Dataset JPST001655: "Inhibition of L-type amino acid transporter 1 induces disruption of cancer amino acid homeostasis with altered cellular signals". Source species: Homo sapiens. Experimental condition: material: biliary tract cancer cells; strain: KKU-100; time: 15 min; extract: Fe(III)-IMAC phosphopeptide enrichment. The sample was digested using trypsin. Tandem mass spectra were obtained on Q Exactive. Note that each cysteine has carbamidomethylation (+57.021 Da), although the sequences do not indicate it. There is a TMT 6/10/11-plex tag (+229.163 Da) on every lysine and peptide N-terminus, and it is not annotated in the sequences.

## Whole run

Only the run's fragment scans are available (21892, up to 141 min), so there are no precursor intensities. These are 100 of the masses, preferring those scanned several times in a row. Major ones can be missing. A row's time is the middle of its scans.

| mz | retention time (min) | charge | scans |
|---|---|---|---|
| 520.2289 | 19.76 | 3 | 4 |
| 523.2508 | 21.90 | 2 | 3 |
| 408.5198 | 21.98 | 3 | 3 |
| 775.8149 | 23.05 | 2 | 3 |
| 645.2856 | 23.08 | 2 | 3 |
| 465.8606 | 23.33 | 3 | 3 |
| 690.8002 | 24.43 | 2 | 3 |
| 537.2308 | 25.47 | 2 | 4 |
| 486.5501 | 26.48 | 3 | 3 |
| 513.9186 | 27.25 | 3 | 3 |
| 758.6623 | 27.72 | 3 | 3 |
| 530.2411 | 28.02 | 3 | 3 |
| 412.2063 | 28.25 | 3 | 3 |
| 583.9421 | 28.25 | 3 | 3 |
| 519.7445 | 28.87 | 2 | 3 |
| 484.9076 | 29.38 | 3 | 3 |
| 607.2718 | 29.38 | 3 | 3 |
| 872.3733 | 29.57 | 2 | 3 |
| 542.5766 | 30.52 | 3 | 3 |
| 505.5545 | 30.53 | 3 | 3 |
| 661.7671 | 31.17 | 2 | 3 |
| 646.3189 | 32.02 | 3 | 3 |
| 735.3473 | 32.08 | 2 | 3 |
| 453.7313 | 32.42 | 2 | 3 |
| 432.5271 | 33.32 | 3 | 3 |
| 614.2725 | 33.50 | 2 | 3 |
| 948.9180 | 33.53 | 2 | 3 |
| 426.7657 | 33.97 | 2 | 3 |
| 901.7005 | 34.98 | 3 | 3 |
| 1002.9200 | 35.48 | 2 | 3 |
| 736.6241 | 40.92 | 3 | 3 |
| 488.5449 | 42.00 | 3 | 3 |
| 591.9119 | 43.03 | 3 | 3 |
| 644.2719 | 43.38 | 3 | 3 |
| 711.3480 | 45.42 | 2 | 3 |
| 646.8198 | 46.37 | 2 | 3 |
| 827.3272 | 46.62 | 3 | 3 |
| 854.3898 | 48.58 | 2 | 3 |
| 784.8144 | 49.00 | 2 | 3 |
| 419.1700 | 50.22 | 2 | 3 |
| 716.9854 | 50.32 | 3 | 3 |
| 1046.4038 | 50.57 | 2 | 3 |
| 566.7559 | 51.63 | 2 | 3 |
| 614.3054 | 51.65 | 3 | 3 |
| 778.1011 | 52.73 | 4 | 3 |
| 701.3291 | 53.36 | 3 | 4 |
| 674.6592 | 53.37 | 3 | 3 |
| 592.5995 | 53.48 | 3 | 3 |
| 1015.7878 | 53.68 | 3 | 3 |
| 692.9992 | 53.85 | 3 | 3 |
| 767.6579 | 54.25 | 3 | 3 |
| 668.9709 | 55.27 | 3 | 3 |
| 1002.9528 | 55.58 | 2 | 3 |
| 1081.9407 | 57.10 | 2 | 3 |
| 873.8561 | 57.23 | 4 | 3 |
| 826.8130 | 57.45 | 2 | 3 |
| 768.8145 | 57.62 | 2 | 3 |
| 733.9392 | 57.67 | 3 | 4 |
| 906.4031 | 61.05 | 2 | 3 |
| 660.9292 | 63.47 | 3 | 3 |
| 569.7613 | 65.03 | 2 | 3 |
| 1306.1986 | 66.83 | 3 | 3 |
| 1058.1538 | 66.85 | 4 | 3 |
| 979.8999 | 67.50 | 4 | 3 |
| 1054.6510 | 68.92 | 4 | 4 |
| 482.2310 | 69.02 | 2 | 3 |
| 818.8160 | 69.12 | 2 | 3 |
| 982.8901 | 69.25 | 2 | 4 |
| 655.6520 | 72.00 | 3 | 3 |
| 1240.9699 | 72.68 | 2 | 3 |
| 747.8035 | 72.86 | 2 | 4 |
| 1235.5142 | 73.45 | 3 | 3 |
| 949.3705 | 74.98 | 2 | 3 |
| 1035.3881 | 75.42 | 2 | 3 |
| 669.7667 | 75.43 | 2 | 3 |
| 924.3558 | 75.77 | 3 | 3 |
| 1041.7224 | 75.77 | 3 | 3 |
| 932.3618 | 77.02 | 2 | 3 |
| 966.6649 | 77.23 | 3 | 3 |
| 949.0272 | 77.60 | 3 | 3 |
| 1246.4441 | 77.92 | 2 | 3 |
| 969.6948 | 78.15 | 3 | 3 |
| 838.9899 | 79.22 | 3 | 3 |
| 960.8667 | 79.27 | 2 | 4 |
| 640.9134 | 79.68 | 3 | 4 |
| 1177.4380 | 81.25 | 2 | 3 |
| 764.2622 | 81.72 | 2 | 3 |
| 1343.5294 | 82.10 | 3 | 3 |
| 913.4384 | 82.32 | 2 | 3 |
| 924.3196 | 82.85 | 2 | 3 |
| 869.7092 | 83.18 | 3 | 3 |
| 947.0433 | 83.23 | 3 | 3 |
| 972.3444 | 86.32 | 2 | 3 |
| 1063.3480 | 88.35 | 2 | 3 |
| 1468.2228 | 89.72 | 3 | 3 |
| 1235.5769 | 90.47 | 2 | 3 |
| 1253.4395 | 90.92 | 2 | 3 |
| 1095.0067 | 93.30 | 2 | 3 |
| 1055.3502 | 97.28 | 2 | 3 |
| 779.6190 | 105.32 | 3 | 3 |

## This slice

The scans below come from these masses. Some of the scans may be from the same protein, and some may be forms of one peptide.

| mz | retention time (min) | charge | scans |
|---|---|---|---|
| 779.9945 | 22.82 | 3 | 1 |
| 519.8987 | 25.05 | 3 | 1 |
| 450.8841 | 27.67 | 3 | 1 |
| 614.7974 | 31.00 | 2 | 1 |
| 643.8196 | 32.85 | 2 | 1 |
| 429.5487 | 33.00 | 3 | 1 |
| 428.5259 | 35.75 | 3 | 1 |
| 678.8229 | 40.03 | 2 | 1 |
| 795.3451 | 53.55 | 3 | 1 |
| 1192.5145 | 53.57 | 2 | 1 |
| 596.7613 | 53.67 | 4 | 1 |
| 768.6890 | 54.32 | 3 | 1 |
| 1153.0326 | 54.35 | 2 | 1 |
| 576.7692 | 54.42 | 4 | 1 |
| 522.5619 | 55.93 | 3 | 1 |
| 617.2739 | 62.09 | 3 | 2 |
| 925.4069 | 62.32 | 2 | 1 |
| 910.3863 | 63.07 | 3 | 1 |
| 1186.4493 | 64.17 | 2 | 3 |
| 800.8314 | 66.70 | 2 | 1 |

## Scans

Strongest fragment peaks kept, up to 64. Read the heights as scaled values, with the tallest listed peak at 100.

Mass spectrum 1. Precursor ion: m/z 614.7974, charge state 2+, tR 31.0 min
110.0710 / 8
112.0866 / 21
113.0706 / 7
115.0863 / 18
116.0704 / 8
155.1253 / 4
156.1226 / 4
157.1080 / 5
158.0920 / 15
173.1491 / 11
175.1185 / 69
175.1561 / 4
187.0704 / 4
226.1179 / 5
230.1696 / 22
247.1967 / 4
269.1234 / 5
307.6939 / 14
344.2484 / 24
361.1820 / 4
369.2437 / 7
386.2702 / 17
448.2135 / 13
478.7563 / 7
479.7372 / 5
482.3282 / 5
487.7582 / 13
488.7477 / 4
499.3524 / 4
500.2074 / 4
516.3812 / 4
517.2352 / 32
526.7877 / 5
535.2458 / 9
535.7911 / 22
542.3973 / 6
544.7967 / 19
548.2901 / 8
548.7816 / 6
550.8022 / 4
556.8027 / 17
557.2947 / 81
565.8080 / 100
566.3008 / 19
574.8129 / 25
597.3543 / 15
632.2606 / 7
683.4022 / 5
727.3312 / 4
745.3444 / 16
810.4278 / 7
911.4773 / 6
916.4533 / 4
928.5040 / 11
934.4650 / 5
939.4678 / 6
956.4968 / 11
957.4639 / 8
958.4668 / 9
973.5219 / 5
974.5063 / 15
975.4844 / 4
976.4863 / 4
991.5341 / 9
Peptide matches:
#1 RLDS(+79.97)SGER (98%)
Protein: E3 ubiquitin-protein ligase HECTD1 (HECTD1, Q9ULT8)
Ions assigned:
  112.0866 R-NH3 immonium
  157.1080 y1-H2O
  158.0920 y1-NH3
  175.1185 y1
  230.1696 cleaved tag
  361.1820 y3
  386.2702 b1
  448.2135 y4
  478.7563 b7-H3PO4^2+
  482.3282 b2-NH3
  499.3524 b2
  517.2352 y5-H3PO4
  565.8080 precursor-H3PO4^2+
  597.3543 b3-NH3
  632.2606 y6-H3PO4
  683.4022 b4-H3PO4
  745.3444 y7-H3PO4
  956.4968 b7-H3PO4

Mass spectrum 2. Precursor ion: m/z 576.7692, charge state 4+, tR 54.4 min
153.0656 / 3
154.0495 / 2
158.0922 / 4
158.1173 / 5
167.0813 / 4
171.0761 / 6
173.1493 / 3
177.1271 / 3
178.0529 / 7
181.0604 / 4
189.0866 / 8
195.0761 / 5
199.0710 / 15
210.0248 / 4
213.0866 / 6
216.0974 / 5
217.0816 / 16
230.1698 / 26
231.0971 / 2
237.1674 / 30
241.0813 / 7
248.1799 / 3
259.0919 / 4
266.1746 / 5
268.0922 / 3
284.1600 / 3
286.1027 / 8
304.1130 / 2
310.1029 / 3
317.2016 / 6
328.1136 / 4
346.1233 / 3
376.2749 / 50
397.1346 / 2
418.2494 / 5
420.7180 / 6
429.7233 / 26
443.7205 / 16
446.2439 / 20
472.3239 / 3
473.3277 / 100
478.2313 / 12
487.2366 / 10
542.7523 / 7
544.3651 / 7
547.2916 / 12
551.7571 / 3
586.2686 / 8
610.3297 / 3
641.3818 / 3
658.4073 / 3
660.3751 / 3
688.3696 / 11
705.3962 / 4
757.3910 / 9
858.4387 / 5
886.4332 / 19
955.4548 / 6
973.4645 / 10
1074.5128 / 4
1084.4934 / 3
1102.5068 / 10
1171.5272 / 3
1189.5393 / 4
Peptide matches:
#1 SEEIS(+79.97)ESESEETNAPK (98%)
Protein: Atrophin-1 (ATN1, P54259)
Ions assigned:
  189.0866 int ES-CO
  199.0710 int ES-H2O
  213.0866 int ET-H2O
  216.0974 int TN
  217.0816 int ES
  230.1698 cleaved tag
  231.0971 int ET
  237.1674 y2^2+
  241.0813 int EE-H2O
  259.0919 int EE
  286.1027 int SES-H2O
  304.1130 int SES
  317.2016 b1
  328.1136 int ESE-H2O
  346.1233 int ESE
  376.2749 y1
  418.2494 a2
  446.2439 b2
  473.3277 y2
  544.3651 y3
  547.2916 a3
  641.3818 y4-NH3
  658.4073 y4
  660.3751 a4
  688.3696 b4
  757.3910 b5-H3PO4
  886.4332 b6-H3PO4
  973.4645 b7-H3PO4
  1102.5068 b8-H3PO4
  1189.5393 b9-H3PO4

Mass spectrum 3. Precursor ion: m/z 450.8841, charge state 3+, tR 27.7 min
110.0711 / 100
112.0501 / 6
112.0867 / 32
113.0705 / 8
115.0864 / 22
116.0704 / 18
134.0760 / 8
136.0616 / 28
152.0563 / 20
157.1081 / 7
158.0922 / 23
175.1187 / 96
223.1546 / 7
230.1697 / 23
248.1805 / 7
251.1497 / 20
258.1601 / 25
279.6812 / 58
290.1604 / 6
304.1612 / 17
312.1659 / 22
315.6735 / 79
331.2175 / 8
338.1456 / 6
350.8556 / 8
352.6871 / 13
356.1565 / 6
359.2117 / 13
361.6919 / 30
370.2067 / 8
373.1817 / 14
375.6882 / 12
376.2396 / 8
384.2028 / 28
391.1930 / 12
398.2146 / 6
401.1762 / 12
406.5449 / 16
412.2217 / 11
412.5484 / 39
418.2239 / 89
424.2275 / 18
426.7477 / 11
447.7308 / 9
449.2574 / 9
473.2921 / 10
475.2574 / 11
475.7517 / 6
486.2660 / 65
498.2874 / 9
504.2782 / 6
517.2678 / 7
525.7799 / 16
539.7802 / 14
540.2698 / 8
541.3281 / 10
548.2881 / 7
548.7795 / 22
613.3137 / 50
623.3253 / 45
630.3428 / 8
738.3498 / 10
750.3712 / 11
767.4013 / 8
Peptide matches:
#1 ERDHIS(+79.97)ER (99%)
Protein: Splicing regulatory glutamine/lysine-rich protein 1 (SREK1, Q8WXA9)
Ions assigned:
  110.0711 H immonium
  112.0867 R-NH3 immonium
  157.1081 y1-H2O
  158.0922 y1-NH3
  175.1187 y1
  223.1546 int HI-CO
  230.1697 cleaved tag
  251.1497 int HI
  258.1601 b2^2+
  304.1612 y2
  312.1659 y5-H3PO4^2+
  315.6735 b3^2+
  331.2175 a1
  359.2117 b1
  373.1817 y3-H3PO4
  375.6882 b4-NH3^2+
  384.2028 b4^2+
  418.2239 precursor-H3PO4^3+
  447.7308 y7-H3PO4^2+
  475.2574 b6-H3PO4^2+
  486.2660 y4-H3PO4
  498.2874 b2-NH3
  539.7802 b7-H3PO4^2+
  613.3137 b3-NH3
  623.3253 y5-H3PO4
  630.3428 b3
  738.3498 y6-H3PO4
  750.3712 b4-NH3
  767.4013 b4

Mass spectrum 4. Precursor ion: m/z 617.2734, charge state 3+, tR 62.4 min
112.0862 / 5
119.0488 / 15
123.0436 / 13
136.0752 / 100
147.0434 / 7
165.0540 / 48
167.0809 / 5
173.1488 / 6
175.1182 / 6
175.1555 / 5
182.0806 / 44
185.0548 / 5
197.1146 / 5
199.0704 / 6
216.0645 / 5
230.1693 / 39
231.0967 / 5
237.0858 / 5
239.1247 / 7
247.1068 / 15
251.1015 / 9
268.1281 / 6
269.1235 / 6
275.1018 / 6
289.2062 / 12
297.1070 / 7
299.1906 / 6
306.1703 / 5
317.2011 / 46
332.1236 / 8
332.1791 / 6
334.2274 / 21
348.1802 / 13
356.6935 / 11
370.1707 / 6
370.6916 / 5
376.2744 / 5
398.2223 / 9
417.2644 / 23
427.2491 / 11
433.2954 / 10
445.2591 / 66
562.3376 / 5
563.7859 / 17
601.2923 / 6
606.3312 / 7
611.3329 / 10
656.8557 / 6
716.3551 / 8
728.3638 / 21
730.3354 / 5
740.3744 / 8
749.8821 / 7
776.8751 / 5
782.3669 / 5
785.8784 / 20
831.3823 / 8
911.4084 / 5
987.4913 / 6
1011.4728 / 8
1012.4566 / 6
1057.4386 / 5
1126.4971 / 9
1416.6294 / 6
Peptide matches:
#1 SQPS(+79.97)ETERLTDDY (99%)
Protein: Integrin alpha-3 (ITGA3, P26006)
Ions assigned:
  112.0862 R-NH3 immonium
  136.0752 Y immonium
  182.0806 y1
  230.1693 cleaved tag
  231.0967 int ET
  289.2062 a1
  297.1070 y2
  317.2011 b1
  417.2644 a2
  427.2491 b2-H2O
  445.2591 b2
  563.7859 b8-H3PO4^2+
  611.3329 b4-H3PO4
  728.3638 b11-H3PO4^2+
  740.3744 b5-H3PO4
  782.3669 y6
  785.8784 b12-H3PO4^2+
  911.4084 y7
  1012.4566 y8

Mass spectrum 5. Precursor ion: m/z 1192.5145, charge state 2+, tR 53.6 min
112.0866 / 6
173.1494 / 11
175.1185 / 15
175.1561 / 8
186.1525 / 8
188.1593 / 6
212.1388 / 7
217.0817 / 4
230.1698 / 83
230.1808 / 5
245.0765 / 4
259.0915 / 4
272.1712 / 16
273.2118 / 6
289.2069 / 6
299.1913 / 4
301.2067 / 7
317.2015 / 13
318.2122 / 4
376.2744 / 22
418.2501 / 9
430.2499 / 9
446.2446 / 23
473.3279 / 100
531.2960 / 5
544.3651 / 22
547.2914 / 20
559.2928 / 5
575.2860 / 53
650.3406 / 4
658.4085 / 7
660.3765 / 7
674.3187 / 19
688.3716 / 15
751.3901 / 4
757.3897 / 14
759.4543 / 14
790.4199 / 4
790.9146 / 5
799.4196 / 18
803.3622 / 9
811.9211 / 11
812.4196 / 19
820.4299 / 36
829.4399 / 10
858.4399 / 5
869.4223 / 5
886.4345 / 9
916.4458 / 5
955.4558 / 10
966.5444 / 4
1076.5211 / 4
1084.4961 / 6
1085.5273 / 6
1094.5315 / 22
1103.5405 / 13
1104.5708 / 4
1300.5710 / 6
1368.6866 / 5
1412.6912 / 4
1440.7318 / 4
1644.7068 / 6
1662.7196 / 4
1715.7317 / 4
Against scan 2, this peptide measures about 79.97 Da heavier. The peaks in common include that scan's b1, b2, b4, y1, y2, y3 and y4.
Peptide matches:
#1 SEEIS(+79.97)ES(+79.97)ESEETNAPK (90%)
#2 SEEIS(+79.97)ESES(+79.97)EETNAPK (5%)
The fragments leave the site open.
Protein: Atrophin-1 (ATN1, P54259)
Ions assigned, assuming the first:
  217.0817 int ES
  230.1698 cleaved tag
  259.0915 int EE
  289.2069 a1
  317.2015 b1
  376.2744 y1
  418.2501 a2
  446.2446 b2
  473.3279 y2
  544.3651 y3
  547.2914 a3
  575.2860 b3
  658.4085 y4
  660.3765 a4
  688.3716 b4
  757.3897 b5-H3PO4
  759.4543 y5
  886.4345 b6-H3PO4
  1104.5708 y8

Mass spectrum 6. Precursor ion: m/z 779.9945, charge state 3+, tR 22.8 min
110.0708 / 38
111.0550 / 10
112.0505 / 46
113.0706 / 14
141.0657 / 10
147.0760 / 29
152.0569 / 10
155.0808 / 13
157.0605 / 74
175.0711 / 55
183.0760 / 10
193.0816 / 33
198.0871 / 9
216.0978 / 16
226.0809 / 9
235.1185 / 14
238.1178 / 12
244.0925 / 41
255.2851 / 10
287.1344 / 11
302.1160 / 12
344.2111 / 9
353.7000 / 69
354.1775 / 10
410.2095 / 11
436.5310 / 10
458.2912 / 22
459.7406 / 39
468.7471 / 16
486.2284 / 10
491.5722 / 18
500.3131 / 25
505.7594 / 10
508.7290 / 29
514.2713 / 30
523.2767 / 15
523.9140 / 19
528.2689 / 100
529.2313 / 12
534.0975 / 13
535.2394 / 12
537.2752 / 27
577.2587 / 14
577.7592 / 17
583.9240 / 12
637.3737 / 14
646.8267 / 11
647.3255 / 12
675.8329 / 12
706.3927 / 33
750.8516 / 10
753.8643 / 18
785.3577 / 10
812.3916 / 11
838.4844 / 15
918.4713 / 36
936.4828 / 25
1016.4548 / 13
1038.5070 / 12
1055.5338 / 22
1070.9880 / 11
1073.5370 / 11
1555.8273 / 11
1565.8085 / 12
Peptide matches:
#1 NRHS(+79.97)PDHPGM(+15.99)GSSQASSSSS (70%)
#2 anything else (30%)
Protein: Mediator of RNA polymerase II transcription subunit 19 (MED19, A0JLT2), if the peptide is right
Ions assigned:
  110.0708 H immonium
  155.0808 int PG
  175.0711 y2-H2O
  193.0816 y2
  198.0871 int SQ-H2O
  216.0978 int SQ
  235.1185 int HP
  287.1344 int SQA
  302.1160 int PGM(+15.99)
  344.2111 b1
  353.7000 b4-H3PO4^2+
  459.7406 b6-H3PO4^2+
  500.3131 b2
  508.7290 b6^2+
  528.2689 b7-H3PO4^2+
  577.2587 b7^2+
  577.7592 b7^2+ isotope
  637.3737 b3
  706.3927 b4-H3PO4
  750.8516 b12-H3PO4^2+
  918.4713 b6-H3PO4
  1016.4548 b6
  1055.5338 b7-H3PO4

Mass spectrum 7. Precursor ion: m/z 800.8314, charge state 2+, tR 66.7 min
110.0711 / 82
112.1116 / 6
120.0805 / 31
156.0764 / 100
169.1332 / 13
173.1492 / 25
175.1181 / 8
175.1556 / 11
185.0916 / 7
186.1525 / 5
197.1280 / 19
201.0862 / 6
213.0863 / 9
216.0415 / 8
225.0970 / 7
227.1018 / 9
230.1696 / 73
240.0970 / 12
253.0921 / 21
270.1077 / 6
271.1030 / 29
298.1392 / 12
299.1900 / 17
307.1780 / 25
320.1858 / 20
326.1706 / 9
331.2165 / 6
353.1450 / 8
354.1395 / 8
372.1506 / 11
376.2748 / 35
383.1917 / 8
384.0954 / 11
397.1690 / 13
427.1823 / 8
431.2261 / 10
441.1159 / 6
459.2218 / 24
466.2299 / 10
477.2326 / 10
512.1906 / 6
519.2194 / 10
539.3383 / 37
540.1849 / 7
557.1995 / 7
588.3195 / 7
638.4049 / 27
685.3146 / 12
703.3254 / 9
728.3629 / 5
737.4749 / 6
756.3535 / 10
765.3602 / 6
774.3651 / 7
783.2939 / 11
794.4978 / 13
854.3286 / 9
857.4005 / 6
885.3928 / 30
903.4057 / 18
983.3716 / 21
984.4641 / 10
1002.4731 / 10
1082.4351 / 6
Peptide matches:
#1 S(+79.97)CPEAEVFTDH (99%)
Protein: Isoform 4 of Band 4.1-like protein 5 (EPB41L5, Q9HCM4-4)
Ions assigned:
  110.0711 H immonium
  120.0805 F immonium
  156.0764 y1
  201.0862 int EA
  227.1018 int PE
  230.1696 cleaved tag
  253.0921 y2-H2O
  271.1030 y2
  298.1392 int PEA
  354.1395 y3-H2O
  372.1506 y3
  397.1690 b1
  427.1823 int PEAE
  459.2218 b2-H3PO4
  477.2326 int EVFT
  519.2194 y4
  557.1995 b2
  685.3146 b4-H3PO4
  756.3535 b5-H3PO4
  783.2939 b4
  854.3286 b5
  885.3928 b6-H3PO4
  983.3716 b6
  984.4641 b7-H3PO4
  1082.4351 b7

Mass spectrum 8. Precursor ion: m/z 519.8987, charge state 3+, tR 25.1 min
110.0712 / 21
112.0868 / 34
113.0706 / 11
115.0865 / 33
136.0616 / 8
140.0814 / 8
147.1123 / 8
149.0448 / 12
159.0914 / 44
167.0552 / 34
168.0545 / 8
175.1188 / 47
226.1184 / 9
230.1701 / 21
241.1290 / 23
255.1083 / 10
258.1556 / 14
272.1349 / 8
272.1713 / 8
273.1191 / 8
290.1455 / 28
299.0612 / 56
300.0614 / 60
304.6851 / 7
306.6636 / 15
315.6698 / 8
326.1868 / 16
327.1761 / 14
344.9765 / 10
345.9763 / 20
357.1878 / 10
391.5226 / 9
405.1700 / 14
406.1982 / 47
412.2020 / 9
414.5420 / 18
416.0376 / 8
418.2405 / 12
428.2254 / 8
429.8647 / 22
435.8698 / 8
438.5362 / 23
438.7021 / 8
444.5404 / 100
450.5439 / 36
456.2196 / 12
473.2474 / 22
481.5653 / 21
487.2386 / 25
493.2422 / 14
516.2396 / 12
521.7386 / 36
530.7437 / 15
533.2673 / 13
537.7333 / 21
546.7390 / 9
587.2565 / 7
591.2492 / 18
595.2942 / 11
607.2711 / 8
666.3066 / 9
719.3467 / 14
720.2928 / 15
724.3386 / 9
Peptide matches: no confident match

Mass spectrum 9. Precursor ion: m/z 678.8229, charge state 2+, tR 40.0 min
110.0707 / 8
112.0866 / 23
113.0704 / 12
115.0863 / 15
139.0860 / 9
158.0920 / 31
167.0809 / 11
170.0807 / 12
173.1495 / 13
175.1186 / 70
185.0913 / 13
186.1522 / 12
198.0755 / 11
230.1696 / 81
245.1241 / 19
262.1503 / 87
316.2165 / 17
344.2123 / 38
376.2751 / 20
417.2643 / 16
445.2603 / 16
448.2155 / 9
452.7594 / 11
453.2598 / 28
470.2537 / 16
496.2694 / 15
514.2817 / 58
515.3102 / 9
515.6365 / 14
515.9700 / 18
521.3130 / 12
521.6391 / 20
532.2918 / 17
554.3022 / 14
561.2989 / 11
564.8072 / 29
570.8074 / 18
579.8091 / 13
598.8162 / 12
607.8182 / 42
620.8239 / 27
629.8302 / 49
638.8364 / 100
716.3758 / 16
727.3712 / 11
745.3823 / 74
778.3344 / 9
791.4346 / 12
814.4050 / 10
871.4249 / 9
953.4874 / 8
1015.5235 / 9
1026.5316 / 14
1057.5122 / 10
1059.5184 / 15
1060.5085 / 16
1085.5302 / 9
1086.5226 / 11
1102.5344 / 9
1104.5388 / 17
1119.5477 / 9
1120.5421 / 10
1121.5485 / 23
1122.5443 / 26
Peptide matches:
#1 NTS(+79.97)PSLGESR (98%)
Protein: Three-prime repair exonuclease 1 (TREX1, Q9NSU2)
Ions assigned:
  112.0866 R-NH3 immonium
  158.0920 y1-NH3
  175.1186 y1
  230.1696 cleaved tag
  245.1241 y2-NH3
  262.1503 y2
  316.2165 a1
  344.2123 b1
  417.2643 a2
  445.2603 b2
  448.2155 y4
  514.2817 b3-H3PO4
  561.2989 y5
  629.8302 precursor-H3PO4^2+
  727.3712 y7-H2O
  745.3823 y7
  778.3344 b5-H2O
  814.4050 y8-H3PO4

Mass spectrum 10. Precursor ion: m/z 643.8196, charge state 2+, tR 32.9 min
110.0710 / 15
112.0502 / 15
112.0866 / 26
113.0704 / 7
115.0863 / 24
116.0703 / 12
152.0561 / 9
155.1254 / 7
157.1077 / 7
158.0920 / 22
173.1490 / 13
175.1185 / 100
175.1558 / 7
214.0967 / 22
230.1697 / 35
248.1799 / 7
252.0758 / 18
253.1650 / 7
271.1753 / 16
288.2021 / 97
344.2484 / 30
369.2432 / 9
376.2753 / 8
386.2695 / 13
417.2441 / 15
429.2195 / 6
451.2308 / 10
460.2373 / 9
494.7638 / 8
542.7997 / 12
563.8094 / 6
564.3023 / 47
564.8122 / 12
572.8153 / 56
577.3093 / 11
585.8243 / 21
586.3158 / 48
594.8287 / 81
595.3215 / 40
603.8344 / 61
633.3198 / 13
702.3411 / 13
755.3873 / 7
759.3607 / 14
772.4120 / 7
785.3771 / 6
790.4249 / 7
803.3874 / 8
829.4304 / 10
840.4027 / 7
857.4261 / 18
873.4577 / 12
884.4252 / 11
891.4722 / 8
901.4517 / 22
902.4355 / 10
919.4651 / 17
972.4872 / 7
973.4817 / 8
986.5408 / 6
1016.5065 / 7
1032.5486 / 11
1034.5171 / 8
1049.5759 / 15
Peptide matches:
#1 RTS(+79.97)SEELR (90%)
#2 RT(+79.97)SSEELR (5%)
The fragments leave the site open.
Protein: SLAIN motif-containing protein 2 (SLAIN2, Q9P270)
Ions assigned, assuming the first:
  112.0866 R-NH3 immonium
  157.1077 y1-H2O
  158.0920 y1-NH3
  175.1185 y1
  230.1697 cleaved tag
  271.1753 y2-NH3
  288.2021 y2
  386.2695 b1
  417.2441 y3
  451.2308 b6-H3PO4^2+
  594.8287 precursor-H3PO4^2+
  633.3198 y5
  702.3411 y6-H3PO4
  772.4120 b5-H3PO4
  803.3874 y7-H3PO4
  901.4517 b6-H3PO4

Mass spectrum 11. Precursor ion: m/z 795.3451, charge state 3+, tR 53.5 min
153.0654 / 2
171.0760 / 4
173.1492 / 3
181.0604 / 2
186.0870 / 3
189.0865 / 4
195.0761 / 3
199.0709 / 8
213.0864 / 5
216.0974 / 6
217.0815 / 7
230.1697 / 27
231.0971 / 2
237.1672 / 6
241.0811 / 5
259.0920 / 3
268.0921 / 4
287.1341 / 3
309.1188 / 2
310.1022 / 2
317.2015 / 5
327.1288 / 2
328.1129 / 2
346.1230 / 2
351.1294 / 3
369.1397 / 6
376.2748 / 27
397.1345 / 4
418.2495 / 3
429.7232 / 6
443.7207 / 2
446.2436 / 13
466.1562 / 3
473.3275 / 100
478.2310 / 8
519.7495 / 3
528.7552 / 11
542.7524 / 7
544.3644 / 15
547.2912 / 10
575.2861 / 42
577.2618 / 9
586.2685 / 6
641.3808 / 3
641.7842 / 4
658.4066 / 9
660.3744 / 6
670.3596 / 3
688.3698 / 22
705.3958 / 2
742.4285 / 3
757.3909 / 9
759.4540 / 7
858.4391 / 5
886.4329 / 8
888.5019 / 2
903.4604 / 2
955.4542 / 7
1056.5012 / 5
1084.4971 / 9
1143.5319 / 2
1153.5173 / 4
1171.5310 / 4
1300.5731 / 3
Same neutral mass as scan 5, in a different charge state and at about the same time. A modification may sit on another residue here, which would move the fragments between the two sites. Recurring here: scan 5's b2, b3, b4, y1, y2, y3, y4 and y5.
Peptide matches:
#1 SEEIS(+79.97)ESES(+79.97)EETNAPK (50%)
#2 SEEIS(+79.97)ES(+79.97)ESEETNAPK (45%)
The fragments leave the site open.
Protein: Atrophin-1 (ATN1, P54259)
Ions assigned, assuming the first:
  186.0870 int NA
  189.0865 int ES-CO
  199.0709 int ES-H2O
  213.0864 int ET-H2O
  216.0974 int TN
  217.0815 int ES
  230.1697 cleaved tag
  231.0971 int ET
  237.1672 y2^2+
  241.0811 int EE-H2O
  259.0920 int EE
  287.1341 int TNA
  317.2015 b1
  328.1129 int ESE-H2O
  346.1230 int ESE
  376.2748 y1
  418.2495 a2
  446.2436 b2
  473.3275 y2
  544.3644 y3
  547.2912 a3
  575.2861 b3
  641.3808 y4-NH3
  658.4066 y4
  660.3744 a4
  670.3596 b4-H2O
  688.3698 b4
  742.4285 y5-NH3
  757.3909 b5-H3PO4
  759.4540 y5
  886.4329 b6-H3PO4
  888.5019 y6

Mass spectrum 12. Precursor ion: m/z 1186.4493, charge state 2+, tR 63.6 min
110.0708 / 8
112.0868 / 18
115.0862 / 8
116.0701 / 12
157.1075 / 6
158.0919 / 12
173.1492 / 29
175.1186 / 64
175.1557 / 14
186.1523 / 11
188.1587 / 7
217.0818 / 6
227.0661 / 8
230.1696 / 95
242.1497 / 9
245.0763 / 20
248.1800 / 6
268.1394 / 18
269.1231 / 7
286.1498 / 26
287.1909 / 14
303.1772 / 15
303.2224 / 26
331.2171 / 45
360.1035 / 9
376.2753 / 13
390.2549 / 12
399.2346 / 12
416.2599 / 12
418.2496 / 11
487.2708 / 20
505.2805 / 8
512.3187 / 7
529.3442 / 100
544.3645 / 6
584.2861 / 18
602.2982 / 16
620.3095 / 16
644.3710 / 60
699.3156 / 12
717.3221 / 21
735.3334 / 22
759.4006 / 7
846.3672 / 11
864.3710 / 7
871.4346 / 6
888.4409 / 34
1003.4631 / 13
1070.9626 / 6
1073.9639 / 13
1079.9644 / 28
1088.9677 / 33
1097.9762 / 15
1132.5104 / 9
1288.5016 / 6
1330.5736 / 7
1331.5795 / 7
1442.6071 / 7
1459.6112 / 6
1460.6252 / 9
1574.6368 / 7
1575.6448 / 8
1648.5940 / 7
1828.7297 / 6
Peptide matches:
#1 TSS(+79.97)DDES(+79.97)EEDEDDLLQR (98%)
Protein: U3 small nucleolar RNA-associated protein 18 homolog (UTP18, Q9Y5J1)
Ions assigned:
  112.0868 R-NH3 immonium
  157.1075 y1-H2O
  158.0919 y1-NH3
  175.1186 y1
  217.0818 int DE-CO
  227.0661 int DE-H2O
  230.1696 cleaved tag
  242.1497 int LQ
  245.0763 int DE
  286.1498 y2-NH3
  303.1772 y2
  303.2224 a1
  331.2171 b1
  360.1035 int DDE
  390.2549 a2
  399.2346 y3-NH3
  416.2599 y3
  418.2496 b2
  487.2708 b3-H3PO4
  512.3187 y4-NH3
  529.3442 y4
  602.2982 b4-H3PO4
  644.3710 y5
  717.3221 b5-H3PO4
  759.4006 y6
  846.3672 b6-H3PO4
  888.4409 y7
  1003.4631 y8
  1132.5104 y9
  1330.5736 y11-H3PO4
  1331.5795 y11-H3PO4 isotope
  1459.6112 y12-H3PO4
  1460.6252 y12-H3PO4 isotope
  1574.6368 y13-H3PO4
  1575.6448 y13-H3PO4 isotope

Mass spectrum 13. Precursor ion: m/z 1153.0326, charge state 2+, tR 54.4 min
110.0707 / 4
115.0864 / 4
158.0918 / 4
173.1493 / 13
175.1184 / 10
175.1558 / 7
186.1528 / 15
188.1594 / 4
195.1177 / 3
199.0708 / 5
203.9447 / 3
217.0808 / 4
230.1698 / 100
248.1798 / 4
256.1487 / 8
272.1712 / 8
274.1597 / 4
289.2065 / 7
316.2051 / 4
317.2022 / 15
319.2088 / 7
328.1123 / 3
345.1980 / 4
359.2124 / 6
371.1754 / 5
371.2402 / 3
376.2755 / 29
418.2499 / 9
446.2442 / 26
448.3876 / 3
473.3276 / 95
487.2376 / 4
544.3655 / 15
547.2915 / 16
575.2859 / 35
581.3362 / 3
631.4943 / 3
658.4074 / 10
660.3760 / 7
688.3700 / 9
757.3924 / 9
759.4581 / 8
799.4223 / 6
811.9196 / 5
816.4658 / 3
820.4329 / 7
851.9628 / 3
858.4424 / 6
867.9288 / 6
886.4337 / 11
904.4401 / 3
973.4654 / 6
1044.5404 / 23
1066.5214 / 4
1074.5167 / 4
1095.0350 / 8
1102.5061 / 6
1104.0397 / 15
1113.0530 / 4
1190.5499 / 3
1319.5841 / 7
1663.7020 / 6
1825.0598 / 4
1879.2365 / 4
Peptide matches:
#1 SEEISES(+79.97)ESEETNAPK isolated at M+1 (70%)
#2 SEEIS(+79.97)ESESEETNAPK isolated at M+1 (20%)
#3 SEEISESES(+79.97)EETNAPK isolated at M+1 (10%)
The fragments leave the site open.
Protein: Atrophin-1 (ATN1, P54259)
Ions assigned, assuming the first:
  199.0708 int SE-H2O
  217.0808 int SE
  230.1698 cleaved tag
  289.2065 a1
  317.2022 b1
  376.2755 y1
  418.2499 a2
  446.2442 b2
  473.3276 y2
  544.3655 y3
  547.2915 a3
  575.2859 b3
  658.4074 y4
  660.3760 a4
  688.3700 b4
  757.3924 b5-H2O
  759.4581 y5
  886.4337 b6-H2O
  904.4401 b6
  973.4654 b7-H3PO4
  1102.5061 b8-H3PO4

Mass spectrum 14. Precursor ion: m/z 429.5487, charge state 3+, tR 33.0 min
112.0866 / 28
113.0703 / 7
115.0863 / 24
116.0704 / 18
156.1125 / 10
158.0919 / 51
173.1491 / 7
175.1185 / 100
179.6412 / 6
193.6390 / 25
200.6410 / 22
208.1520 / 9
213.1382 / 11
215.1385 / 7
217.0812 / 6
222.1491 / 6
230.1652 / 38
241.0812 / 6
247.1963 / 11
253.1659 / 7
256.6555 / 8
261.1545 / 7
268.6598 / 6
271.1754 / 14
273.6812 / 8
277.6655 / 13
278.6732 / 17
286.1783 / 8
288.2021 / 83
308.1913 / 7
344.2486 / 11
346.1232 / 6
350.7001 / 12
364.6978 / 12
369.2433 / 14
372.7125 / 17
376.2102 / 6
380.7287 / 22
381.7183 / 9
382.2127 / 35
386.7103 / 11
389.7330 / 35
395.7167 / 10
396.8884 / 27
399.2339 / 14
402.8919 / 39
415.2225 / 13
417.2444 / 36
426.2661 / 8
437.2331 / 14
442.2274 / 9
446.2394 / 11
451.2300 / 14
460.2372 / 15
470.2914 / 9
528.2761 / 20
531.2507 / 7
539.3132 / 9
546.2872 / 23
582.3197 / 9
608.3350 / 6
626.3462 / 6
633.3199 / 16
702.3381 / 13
Same neutral mass as scan 10, in a different charge state and at about the same time. Shared peaks include that scan's y1, y2, y3 and y5.
Peptide matches:
#1 RTS(+79.97)SEELR (95%)
Protein: SLAIN motif-containing protein 2 (SLAIN2, Q9P270)
Ions assigned:
  112.0866 R-NH3 immonium
  158.0919 y1-NH3
  175.1185 y1
  193.6390 b1^2+
  217.0812 int SE
  271.1754 y2-NH3
  278.6732 b3-H3PO4^2+
  288.2021 y2
  346.1232 int SEE
  386.7103 b5-H3PO4^2+
  396.8884 precursor-H3PO4^3+
  399.2339 y3-H2O
  417.2444 y3
  451.2300 b6-H3PO4^2+
  470.2914 b2-NH3
  528.2761 y4-H2O
  546.2872 y4
  633.3199 y5
  702.3381 y6-H3PO4

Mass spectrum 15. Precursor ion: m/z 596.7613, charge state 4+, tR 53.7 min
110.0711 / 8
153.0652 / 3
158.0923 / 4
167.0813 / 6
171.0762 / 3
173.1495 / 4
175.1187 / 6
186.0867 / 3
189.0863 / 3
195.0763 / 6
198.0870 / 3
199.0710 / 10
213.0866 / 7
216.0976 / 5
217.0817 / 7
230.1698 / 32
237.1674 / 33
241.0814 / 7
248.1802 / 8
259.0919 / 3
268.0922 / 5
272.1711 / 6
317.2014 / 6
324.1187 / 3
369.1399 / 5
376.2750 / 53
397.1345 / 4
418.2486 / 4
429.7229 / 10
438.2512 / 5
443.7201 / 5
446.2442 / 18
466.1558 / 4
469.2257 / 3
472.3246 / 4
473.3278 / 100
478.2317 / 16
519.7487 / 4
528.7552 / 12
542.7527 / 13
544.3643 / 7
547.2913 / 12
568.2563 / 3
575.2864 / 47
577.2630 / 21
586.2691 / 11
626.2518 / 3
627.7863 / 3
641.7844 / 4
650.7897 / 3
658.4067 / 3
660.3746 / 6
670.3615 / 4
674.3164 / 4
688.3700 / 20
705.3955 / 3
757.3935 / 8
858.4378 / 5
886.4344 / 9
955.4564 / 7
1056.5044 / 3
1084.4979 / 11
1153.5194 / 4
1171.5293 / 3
Peptide matches:
#1 SEEIS(+79.97)ESES(+79.97)EETNAPK (40%)
#2 SEEIS(+79.97)ES(+79.97)ESEETNAPK (35%)
#3 SEEIS(+79.97)ESESEET(+79.97)NAPK (20%)
The fragments leave the site open.
Protein: Atrophin-1 (ATN1, P54259)
Ions assigned, assuming the first:
  158.0923 int NA-CO
  186.0867 int NA
  189.0863 int ES-CO
  198.0870 int TN-H2O
  199.0710 int ES-H2O
  216.0976 int TN
  217.0817 int ES
  230.1698 cleaved tag
  237.1674 y2^2+
  241.0814 int EE-H2O
  259.0919 int EE
  317.2014 b1
  376.2750 y1
  418.2486 a2
  446.2442 b2
  473.3278 y2
  544.3643 y3
  547.2913 a3
  575.2864 b3
  658.4067 y4
  660.3746 a4
  670.3615 b4-H2O
  688.3700 b4
  757.3935 b5-H3PO4
  886.4344 b6-H3PO4

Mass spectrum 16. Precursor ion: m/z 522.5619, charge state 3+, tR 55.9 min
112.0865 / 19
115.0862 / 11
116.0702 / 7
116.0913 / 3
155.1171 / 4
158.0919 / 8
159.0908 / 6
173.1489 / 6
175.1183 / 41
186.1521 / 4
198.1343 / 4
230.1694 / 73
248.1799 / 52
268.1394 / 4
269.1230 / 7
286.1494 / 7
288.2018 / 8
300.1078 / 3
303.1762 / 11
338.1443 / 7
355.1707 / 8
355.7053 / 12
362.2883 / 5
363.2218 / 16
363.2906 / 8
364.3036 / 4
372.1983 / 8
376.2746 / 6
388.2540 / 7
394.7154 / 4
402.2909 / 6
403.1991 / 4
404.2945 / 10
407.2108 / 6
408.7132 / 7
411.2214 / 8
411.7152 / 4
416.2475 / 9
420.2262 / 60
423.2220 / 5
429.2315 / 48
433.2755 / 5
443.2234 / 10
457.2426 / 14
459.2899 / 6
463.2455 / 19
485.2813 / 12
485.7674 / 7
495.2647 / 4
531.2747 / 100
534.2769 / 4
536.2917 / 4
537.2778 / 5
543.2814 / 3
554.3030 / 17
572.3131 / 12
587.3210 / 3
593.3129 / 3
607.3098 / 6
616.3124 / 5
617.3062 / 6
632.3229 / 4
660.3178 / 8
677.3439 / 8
Peptide matches:
#1 WDERS(+79.97)LS(+79.97)QR (99%)
Protein: NK-tumor recognition protein (NKTR, P30414)
Ions assigned:
  112.0865 R-NH3 immonium
  158.0919 y1-NH3
  159.0908 W immonium
  175.1183 y1
  230.1694 cleaved tag
  286.1494 y2-NH3
  303.1762 y2
  372.1983 y3-H3PO4
  388.2540 a1
  408.7132 b4^2+
  416.2475 b1
  443.2234 b5-H3PO4^2+
  485.2813 y4-H3PO4
  531.2747 b2
  632.3229 a3
  660.3178 b3

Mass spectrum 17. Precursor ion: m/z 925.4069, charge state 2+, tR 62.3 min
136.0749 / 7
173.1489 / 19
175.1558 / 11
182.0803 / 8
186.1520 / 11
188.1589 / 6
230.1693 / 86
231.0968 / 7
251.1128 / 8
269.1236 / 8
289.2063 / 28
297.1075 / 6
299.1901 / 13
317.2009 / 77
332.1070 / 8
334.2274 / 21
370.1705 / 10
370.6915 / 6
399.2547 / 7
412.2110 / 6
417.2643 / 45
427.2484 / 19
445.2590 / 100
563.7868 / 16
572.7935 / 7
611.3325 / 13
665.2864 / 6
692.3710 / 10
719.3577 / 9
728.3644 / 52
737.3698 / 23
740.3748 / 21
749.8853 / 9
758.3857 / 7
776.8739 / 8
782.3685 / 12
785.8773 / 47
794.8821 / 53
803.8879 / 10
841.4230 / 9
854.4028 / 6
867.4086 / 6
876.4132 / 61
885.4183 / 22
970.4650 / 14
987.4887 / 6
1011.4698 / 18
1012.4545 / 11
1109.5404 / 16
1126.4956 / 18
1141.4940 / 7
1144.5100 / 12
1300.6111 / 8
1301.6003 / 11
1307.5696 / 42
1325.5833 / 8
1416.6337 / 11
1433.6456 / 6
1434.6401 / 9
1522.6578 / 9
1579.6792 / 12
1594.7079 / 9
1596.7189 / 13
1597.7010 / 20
Same neutral mass as scan 4, at another charge and at about the same time. The peaks in common include scan 4's b1, b2, y1, y2, y6 and y8.
Peptide matches:
#1 SQPS(+79.97)ETERLTDDY (98%)
Protein: Integrin alpha-3 (ITGA3, P26006)
Ions assigned:
  136.0749 Y immonium
  182.0803 y1
  230.1693 cleaved tag
  231.0968 int ET
  289.2063 a1
  297.1075 y2
  317.2009 b1
  332.1070 int TDD
  417.2643 a2
  427.2484 b2-H2O
  445.2590 b2
  563.7868 b8-H3PO4^2+
  611.3325 b4-H3PO4
  728.3644 b11-H3PO4^2+
  740.3748 b5-H3PO4
  782.3685 y6
  785.8773 b12-H3PO4^2+
  841.4230 b6-H3PO4
  876.4132 precursor-H3PO4^2+
  970.4650 b7-H3PO4
  1012.4545 y8
  1141.4940 y9
  1307.5696 y11-H3PO4

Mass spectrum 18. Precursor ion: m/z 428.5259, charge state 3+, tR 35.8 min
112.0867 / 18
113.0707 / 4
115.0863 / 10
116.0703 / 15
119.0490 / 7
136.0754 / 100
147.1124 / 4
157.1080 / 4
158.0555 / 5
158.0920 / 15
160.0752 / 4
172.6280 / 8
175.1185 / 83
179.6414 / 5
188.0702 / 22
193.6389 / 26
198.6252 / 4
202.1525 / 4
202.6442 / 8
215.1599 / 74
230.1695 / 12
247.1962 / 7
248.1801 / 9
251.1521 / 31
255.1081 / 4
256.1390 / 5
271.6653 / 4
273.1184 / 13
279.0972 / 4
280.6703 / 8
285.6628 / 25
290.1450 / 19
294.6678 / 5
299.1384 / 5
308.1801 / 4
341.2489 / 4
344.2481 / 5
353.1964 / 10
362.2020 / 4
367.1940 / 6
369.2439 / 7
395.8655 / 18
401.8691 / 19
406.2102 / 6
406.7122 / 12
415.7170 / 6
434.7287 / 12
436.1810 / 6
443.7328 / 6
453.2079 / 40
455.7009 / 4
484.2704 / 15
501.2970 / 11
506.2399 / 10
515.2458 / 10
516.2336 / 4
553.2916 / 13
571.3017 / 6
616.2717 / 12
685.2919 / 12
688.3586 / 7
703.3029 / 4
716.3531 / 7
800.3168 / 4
Peptide matches:
#1 RDS(+79.97)YYDR (98%)
Protein: Transformer-2 protein homolog alpha (TRA2A, Q13595)
Ions assigned:
  112.0867 R-NH3 immonium
  136.0754 Y immonium
  157.1080 y1-H2O
  158.0920 y1-NH3
  175.1185 y1
  193.6389 b1^2+
  230.1695 cleaved tag
  251.1521 b2^2+
  273.1184 y2-NH3
  279.0972 int YD
  285.6628 b3-H3PO4^2+
  290.1450 y2
  367.1940 b4-H3PO4^2+
  395.8655 precursor-H3PO4^3+
  436.1810 y3-NH3
  453.2079 y3
  484.2704 b2-NH3
  501.2970 b2
  506.2399 b6-H3PO4^2+
  616.2717 y4
  685.2919 y5-H3PO4
  800.3168 y6-H3PO4

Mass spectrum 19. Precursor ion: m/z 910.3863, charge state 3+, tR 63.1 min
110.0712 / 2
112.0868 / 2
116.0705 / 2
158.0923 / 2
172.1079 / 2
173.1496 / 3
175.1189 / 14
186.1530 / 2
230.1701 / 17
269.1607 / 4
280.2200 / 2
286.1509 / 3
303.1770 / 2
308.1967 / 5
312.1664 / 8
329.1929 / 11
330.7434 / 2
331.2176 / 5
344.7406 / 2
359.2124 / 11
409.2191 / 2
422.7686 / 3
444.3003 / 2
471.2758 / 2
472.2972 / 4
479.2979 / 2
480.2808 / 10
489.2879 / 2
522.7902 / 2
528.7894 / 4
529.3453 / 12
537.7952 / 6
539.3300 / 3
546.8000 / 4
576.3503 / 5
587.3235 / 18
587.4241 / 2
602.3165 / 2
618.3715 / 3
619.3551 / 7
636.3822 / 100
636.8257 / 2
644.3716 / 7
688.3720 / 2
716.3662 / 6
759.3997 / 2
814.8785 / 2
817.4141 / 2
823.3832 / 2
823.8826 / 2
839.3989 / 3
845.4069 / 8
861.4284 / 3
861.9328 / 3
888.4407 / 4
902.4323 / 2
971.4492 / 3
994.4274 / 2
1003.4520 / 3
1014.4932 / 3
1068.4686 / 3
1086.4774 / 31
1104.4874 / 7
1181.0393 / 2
Relative to scan 12, the neutral mass is about 357.25 Da heavier. Recurring here: scan 12's y1, y2, y4, y5, y6 and y7.
Peptide matches:
#1 KTSS(+79.97)DDES(+79.97)EEDEDDLLQR (55%)
#2 KTS(+79.97)SDDES(+79.97)EEDEDDLLQR (35%)
#3 KT(+79.97)SSDDES(+79.97)EEDEDDLLQR (5%)
The fragments leave the site open.
Protein: U3 small nucleolar RNA-associated protein 18 homolog (UTP18, Q9Y5J1)
Ions assigned, assuming the first:
  112.0868 R-NH3 immonium
  158.0923 y1-NH3
  175.1189 y1
  230.1701 cleaved tag
  286.1509 y2-NH3
  303.1770 y2
  344.7406 b2^2+
  422.7686 b4-H3PO4^2+
  480.2808 b5-H3PO4^2+
  529.3453 y4
  537.7952 b6-H3PO4^2+
  587.4241 b1
  602.3165 b7-H3PO4^2+
  644.3716 y5
  759.3997 y6
  888.4407 y7

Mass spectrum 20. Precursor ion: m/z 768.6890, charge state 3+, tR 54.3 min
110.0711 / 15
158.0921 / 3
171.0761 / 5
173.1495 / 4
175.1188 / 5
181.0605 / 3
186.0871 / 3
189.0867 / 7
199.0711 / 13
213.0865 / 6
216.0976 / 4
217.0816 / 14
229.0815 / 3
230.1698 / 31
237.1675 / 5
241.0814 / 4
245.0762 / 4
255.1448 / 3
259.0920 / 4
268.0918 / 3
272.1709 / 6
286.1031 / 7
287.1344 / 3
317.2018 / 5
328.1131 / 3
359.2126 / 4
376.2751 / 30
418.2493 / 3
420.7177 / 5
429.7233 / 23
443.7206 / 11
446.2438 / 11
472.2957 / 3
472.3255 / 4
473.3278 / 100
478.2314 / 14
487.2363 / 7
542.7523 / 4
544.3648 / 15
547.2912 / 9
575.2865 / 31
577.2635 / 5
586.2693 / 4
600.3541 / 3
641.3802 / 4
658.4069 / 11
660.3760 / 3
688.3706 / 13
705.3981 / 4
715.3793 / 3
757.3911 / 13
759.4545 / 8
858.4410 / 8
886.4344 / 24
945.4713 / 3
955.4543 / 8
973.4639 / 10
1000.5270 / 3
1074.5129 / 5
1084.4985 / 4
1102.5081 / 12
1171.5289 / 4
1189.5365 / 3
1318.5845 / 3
The same neutral mass as scan 2, in a different charge state and at about the same time. Shared peaks include that scan's b1, b2, b4, y1, y2, y2^2+, y3 and y4.
Peptide matches:
#1 SEEIS(+79.97)ESESEETNAPK (98%)
Protein: Atrophin-1 (ATN1, P54259)
Ions assigned:
  158.0921 int NA-CO
  186.0871 int NA
  189.0867 int ES-CO
  199.0711 int ES-H2O
  216.0976 int TN
  217.0816 int ES
  230.1698 cleaved tag
  237.1675 y2^2+
  241.0814 int EE-H2O
  259.0920 int EE
  287.1344 int TNA
  317.2018 b1
  376.2751 y1
  418.2493 a2
  446.2438 b2
  473.3278 y2
  544.3648 y3
  547.2912 a3
  575.2865 b3
  577.2635 y13^3+
  641.3802 y4-NH3
  658.4069 y4
  660.3760 a4
  688.3706 b4
  757.3911 b5-H3PO4
  759.4545 y5
  886.4344 b6-H3PO4
  973.4639 b7-H3PO4
  1102.5081 b8-H3PO4
  1189.5365 b9-H3PO4
  1318.5845 b10-H3PO4

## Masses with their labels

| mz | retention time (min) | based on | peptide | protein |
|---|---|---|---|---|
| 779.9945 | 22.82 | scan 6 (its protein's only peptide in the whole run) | NRHS(+79.97)PDHPGM(+15.99)GSSQASSSSS (uncertain) | MED19, if the peptide is right (rests on one peptide) |
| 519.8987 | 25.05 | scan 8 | unlabelled | - |
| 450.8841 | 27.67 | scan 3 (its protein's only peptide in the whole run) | ERDHIS(+79.97)ER | SREK1 (rests on one peptide) |
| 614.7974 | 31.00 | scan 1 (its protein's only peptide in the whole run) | RLDS(+79.97)SGER | HECTD1 (rests on one peptide) |
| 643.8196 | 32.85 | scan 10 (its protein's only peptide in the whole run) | RTS(+79.97)SEELR (site uncertain) | SLAIN2 (rests on one peptide) |
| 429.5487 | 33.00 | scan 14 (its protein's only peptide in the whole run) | RTS(+79.97)SEELR | SLAIN2 (rests on one peptide) |
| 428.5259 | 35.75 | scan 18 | RDS(+79.97)YYDR | TRA2A |
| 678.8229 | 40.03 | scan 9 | NTS(+79.97)PSLGESR | TREX1 |
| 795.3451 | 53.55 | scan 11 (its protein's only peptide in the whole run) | SEEIS(+79.97)ESES(+79.97)EETNAPK (site uncertain) | ATN1 (rests on one peptide) |
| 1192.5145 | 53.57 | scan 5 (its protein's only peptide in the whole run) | SEEIS(+79.97)ES(+79.97)ESEETNAPK (site uncertain) | ATN1 (rests on one peptide) |
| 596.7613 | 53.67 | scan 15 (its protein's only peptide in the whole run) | SEEIS(+79.97)ESES(+79.97)EETNAPK (site uncertain) | ATN1 (rests on one peptide) |
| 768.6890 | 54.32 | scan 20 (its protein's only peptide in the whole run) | SEEIS(+79.97)ESESEETNAPK | ATN1 (rests on one peptide) |
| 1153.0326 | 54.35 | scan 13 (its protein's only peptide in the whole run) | SEEISES(+79.97)ESEETNAPK isolated at M+1 (site uncertain) | ATN1 (rests on one peptide) |
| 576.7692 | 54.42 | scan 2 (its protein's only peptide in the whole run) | SEEIS(+79.97)ESESEETNAPK | ATN1 (rests on one peptide) |
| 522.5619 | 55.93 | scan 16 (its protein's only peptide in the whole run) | WDERS(+79.97)LS(+79.97)QR | NKTR (rests on one peptide) |
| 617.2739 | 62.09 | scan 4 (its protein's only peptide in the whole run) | SQPS(+79.97)ETERLTDDY | ITGA3 (rests on one peptide) |
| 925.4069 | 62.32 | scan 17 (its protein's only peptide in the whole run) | SQPS(+79.97)ETERLTDDY | ITGA3 (rests on one peptide) |
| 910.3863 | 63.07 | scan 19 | KTSS(+79.97)DDES(+79.97)EEDEDDLLQR (site uncertain) | UTP18 |
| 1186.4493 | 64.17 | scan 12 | TSS(+79.97)DDES(+79.97)EEDEDDLLQR | UTP18 |
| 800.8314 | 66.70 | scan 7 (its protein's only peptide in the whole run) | S(+79.97)CPEAEVFTDH | EPB41L5 (rests on one peptide) |

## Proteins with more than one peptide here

- Scans 12 and 19: 2 peptides of U3 small nucleolar RNA-associated protein 18 homolog (UTP18, Q9Y5J1). These scans cover residues 203-220 of its 556 residues.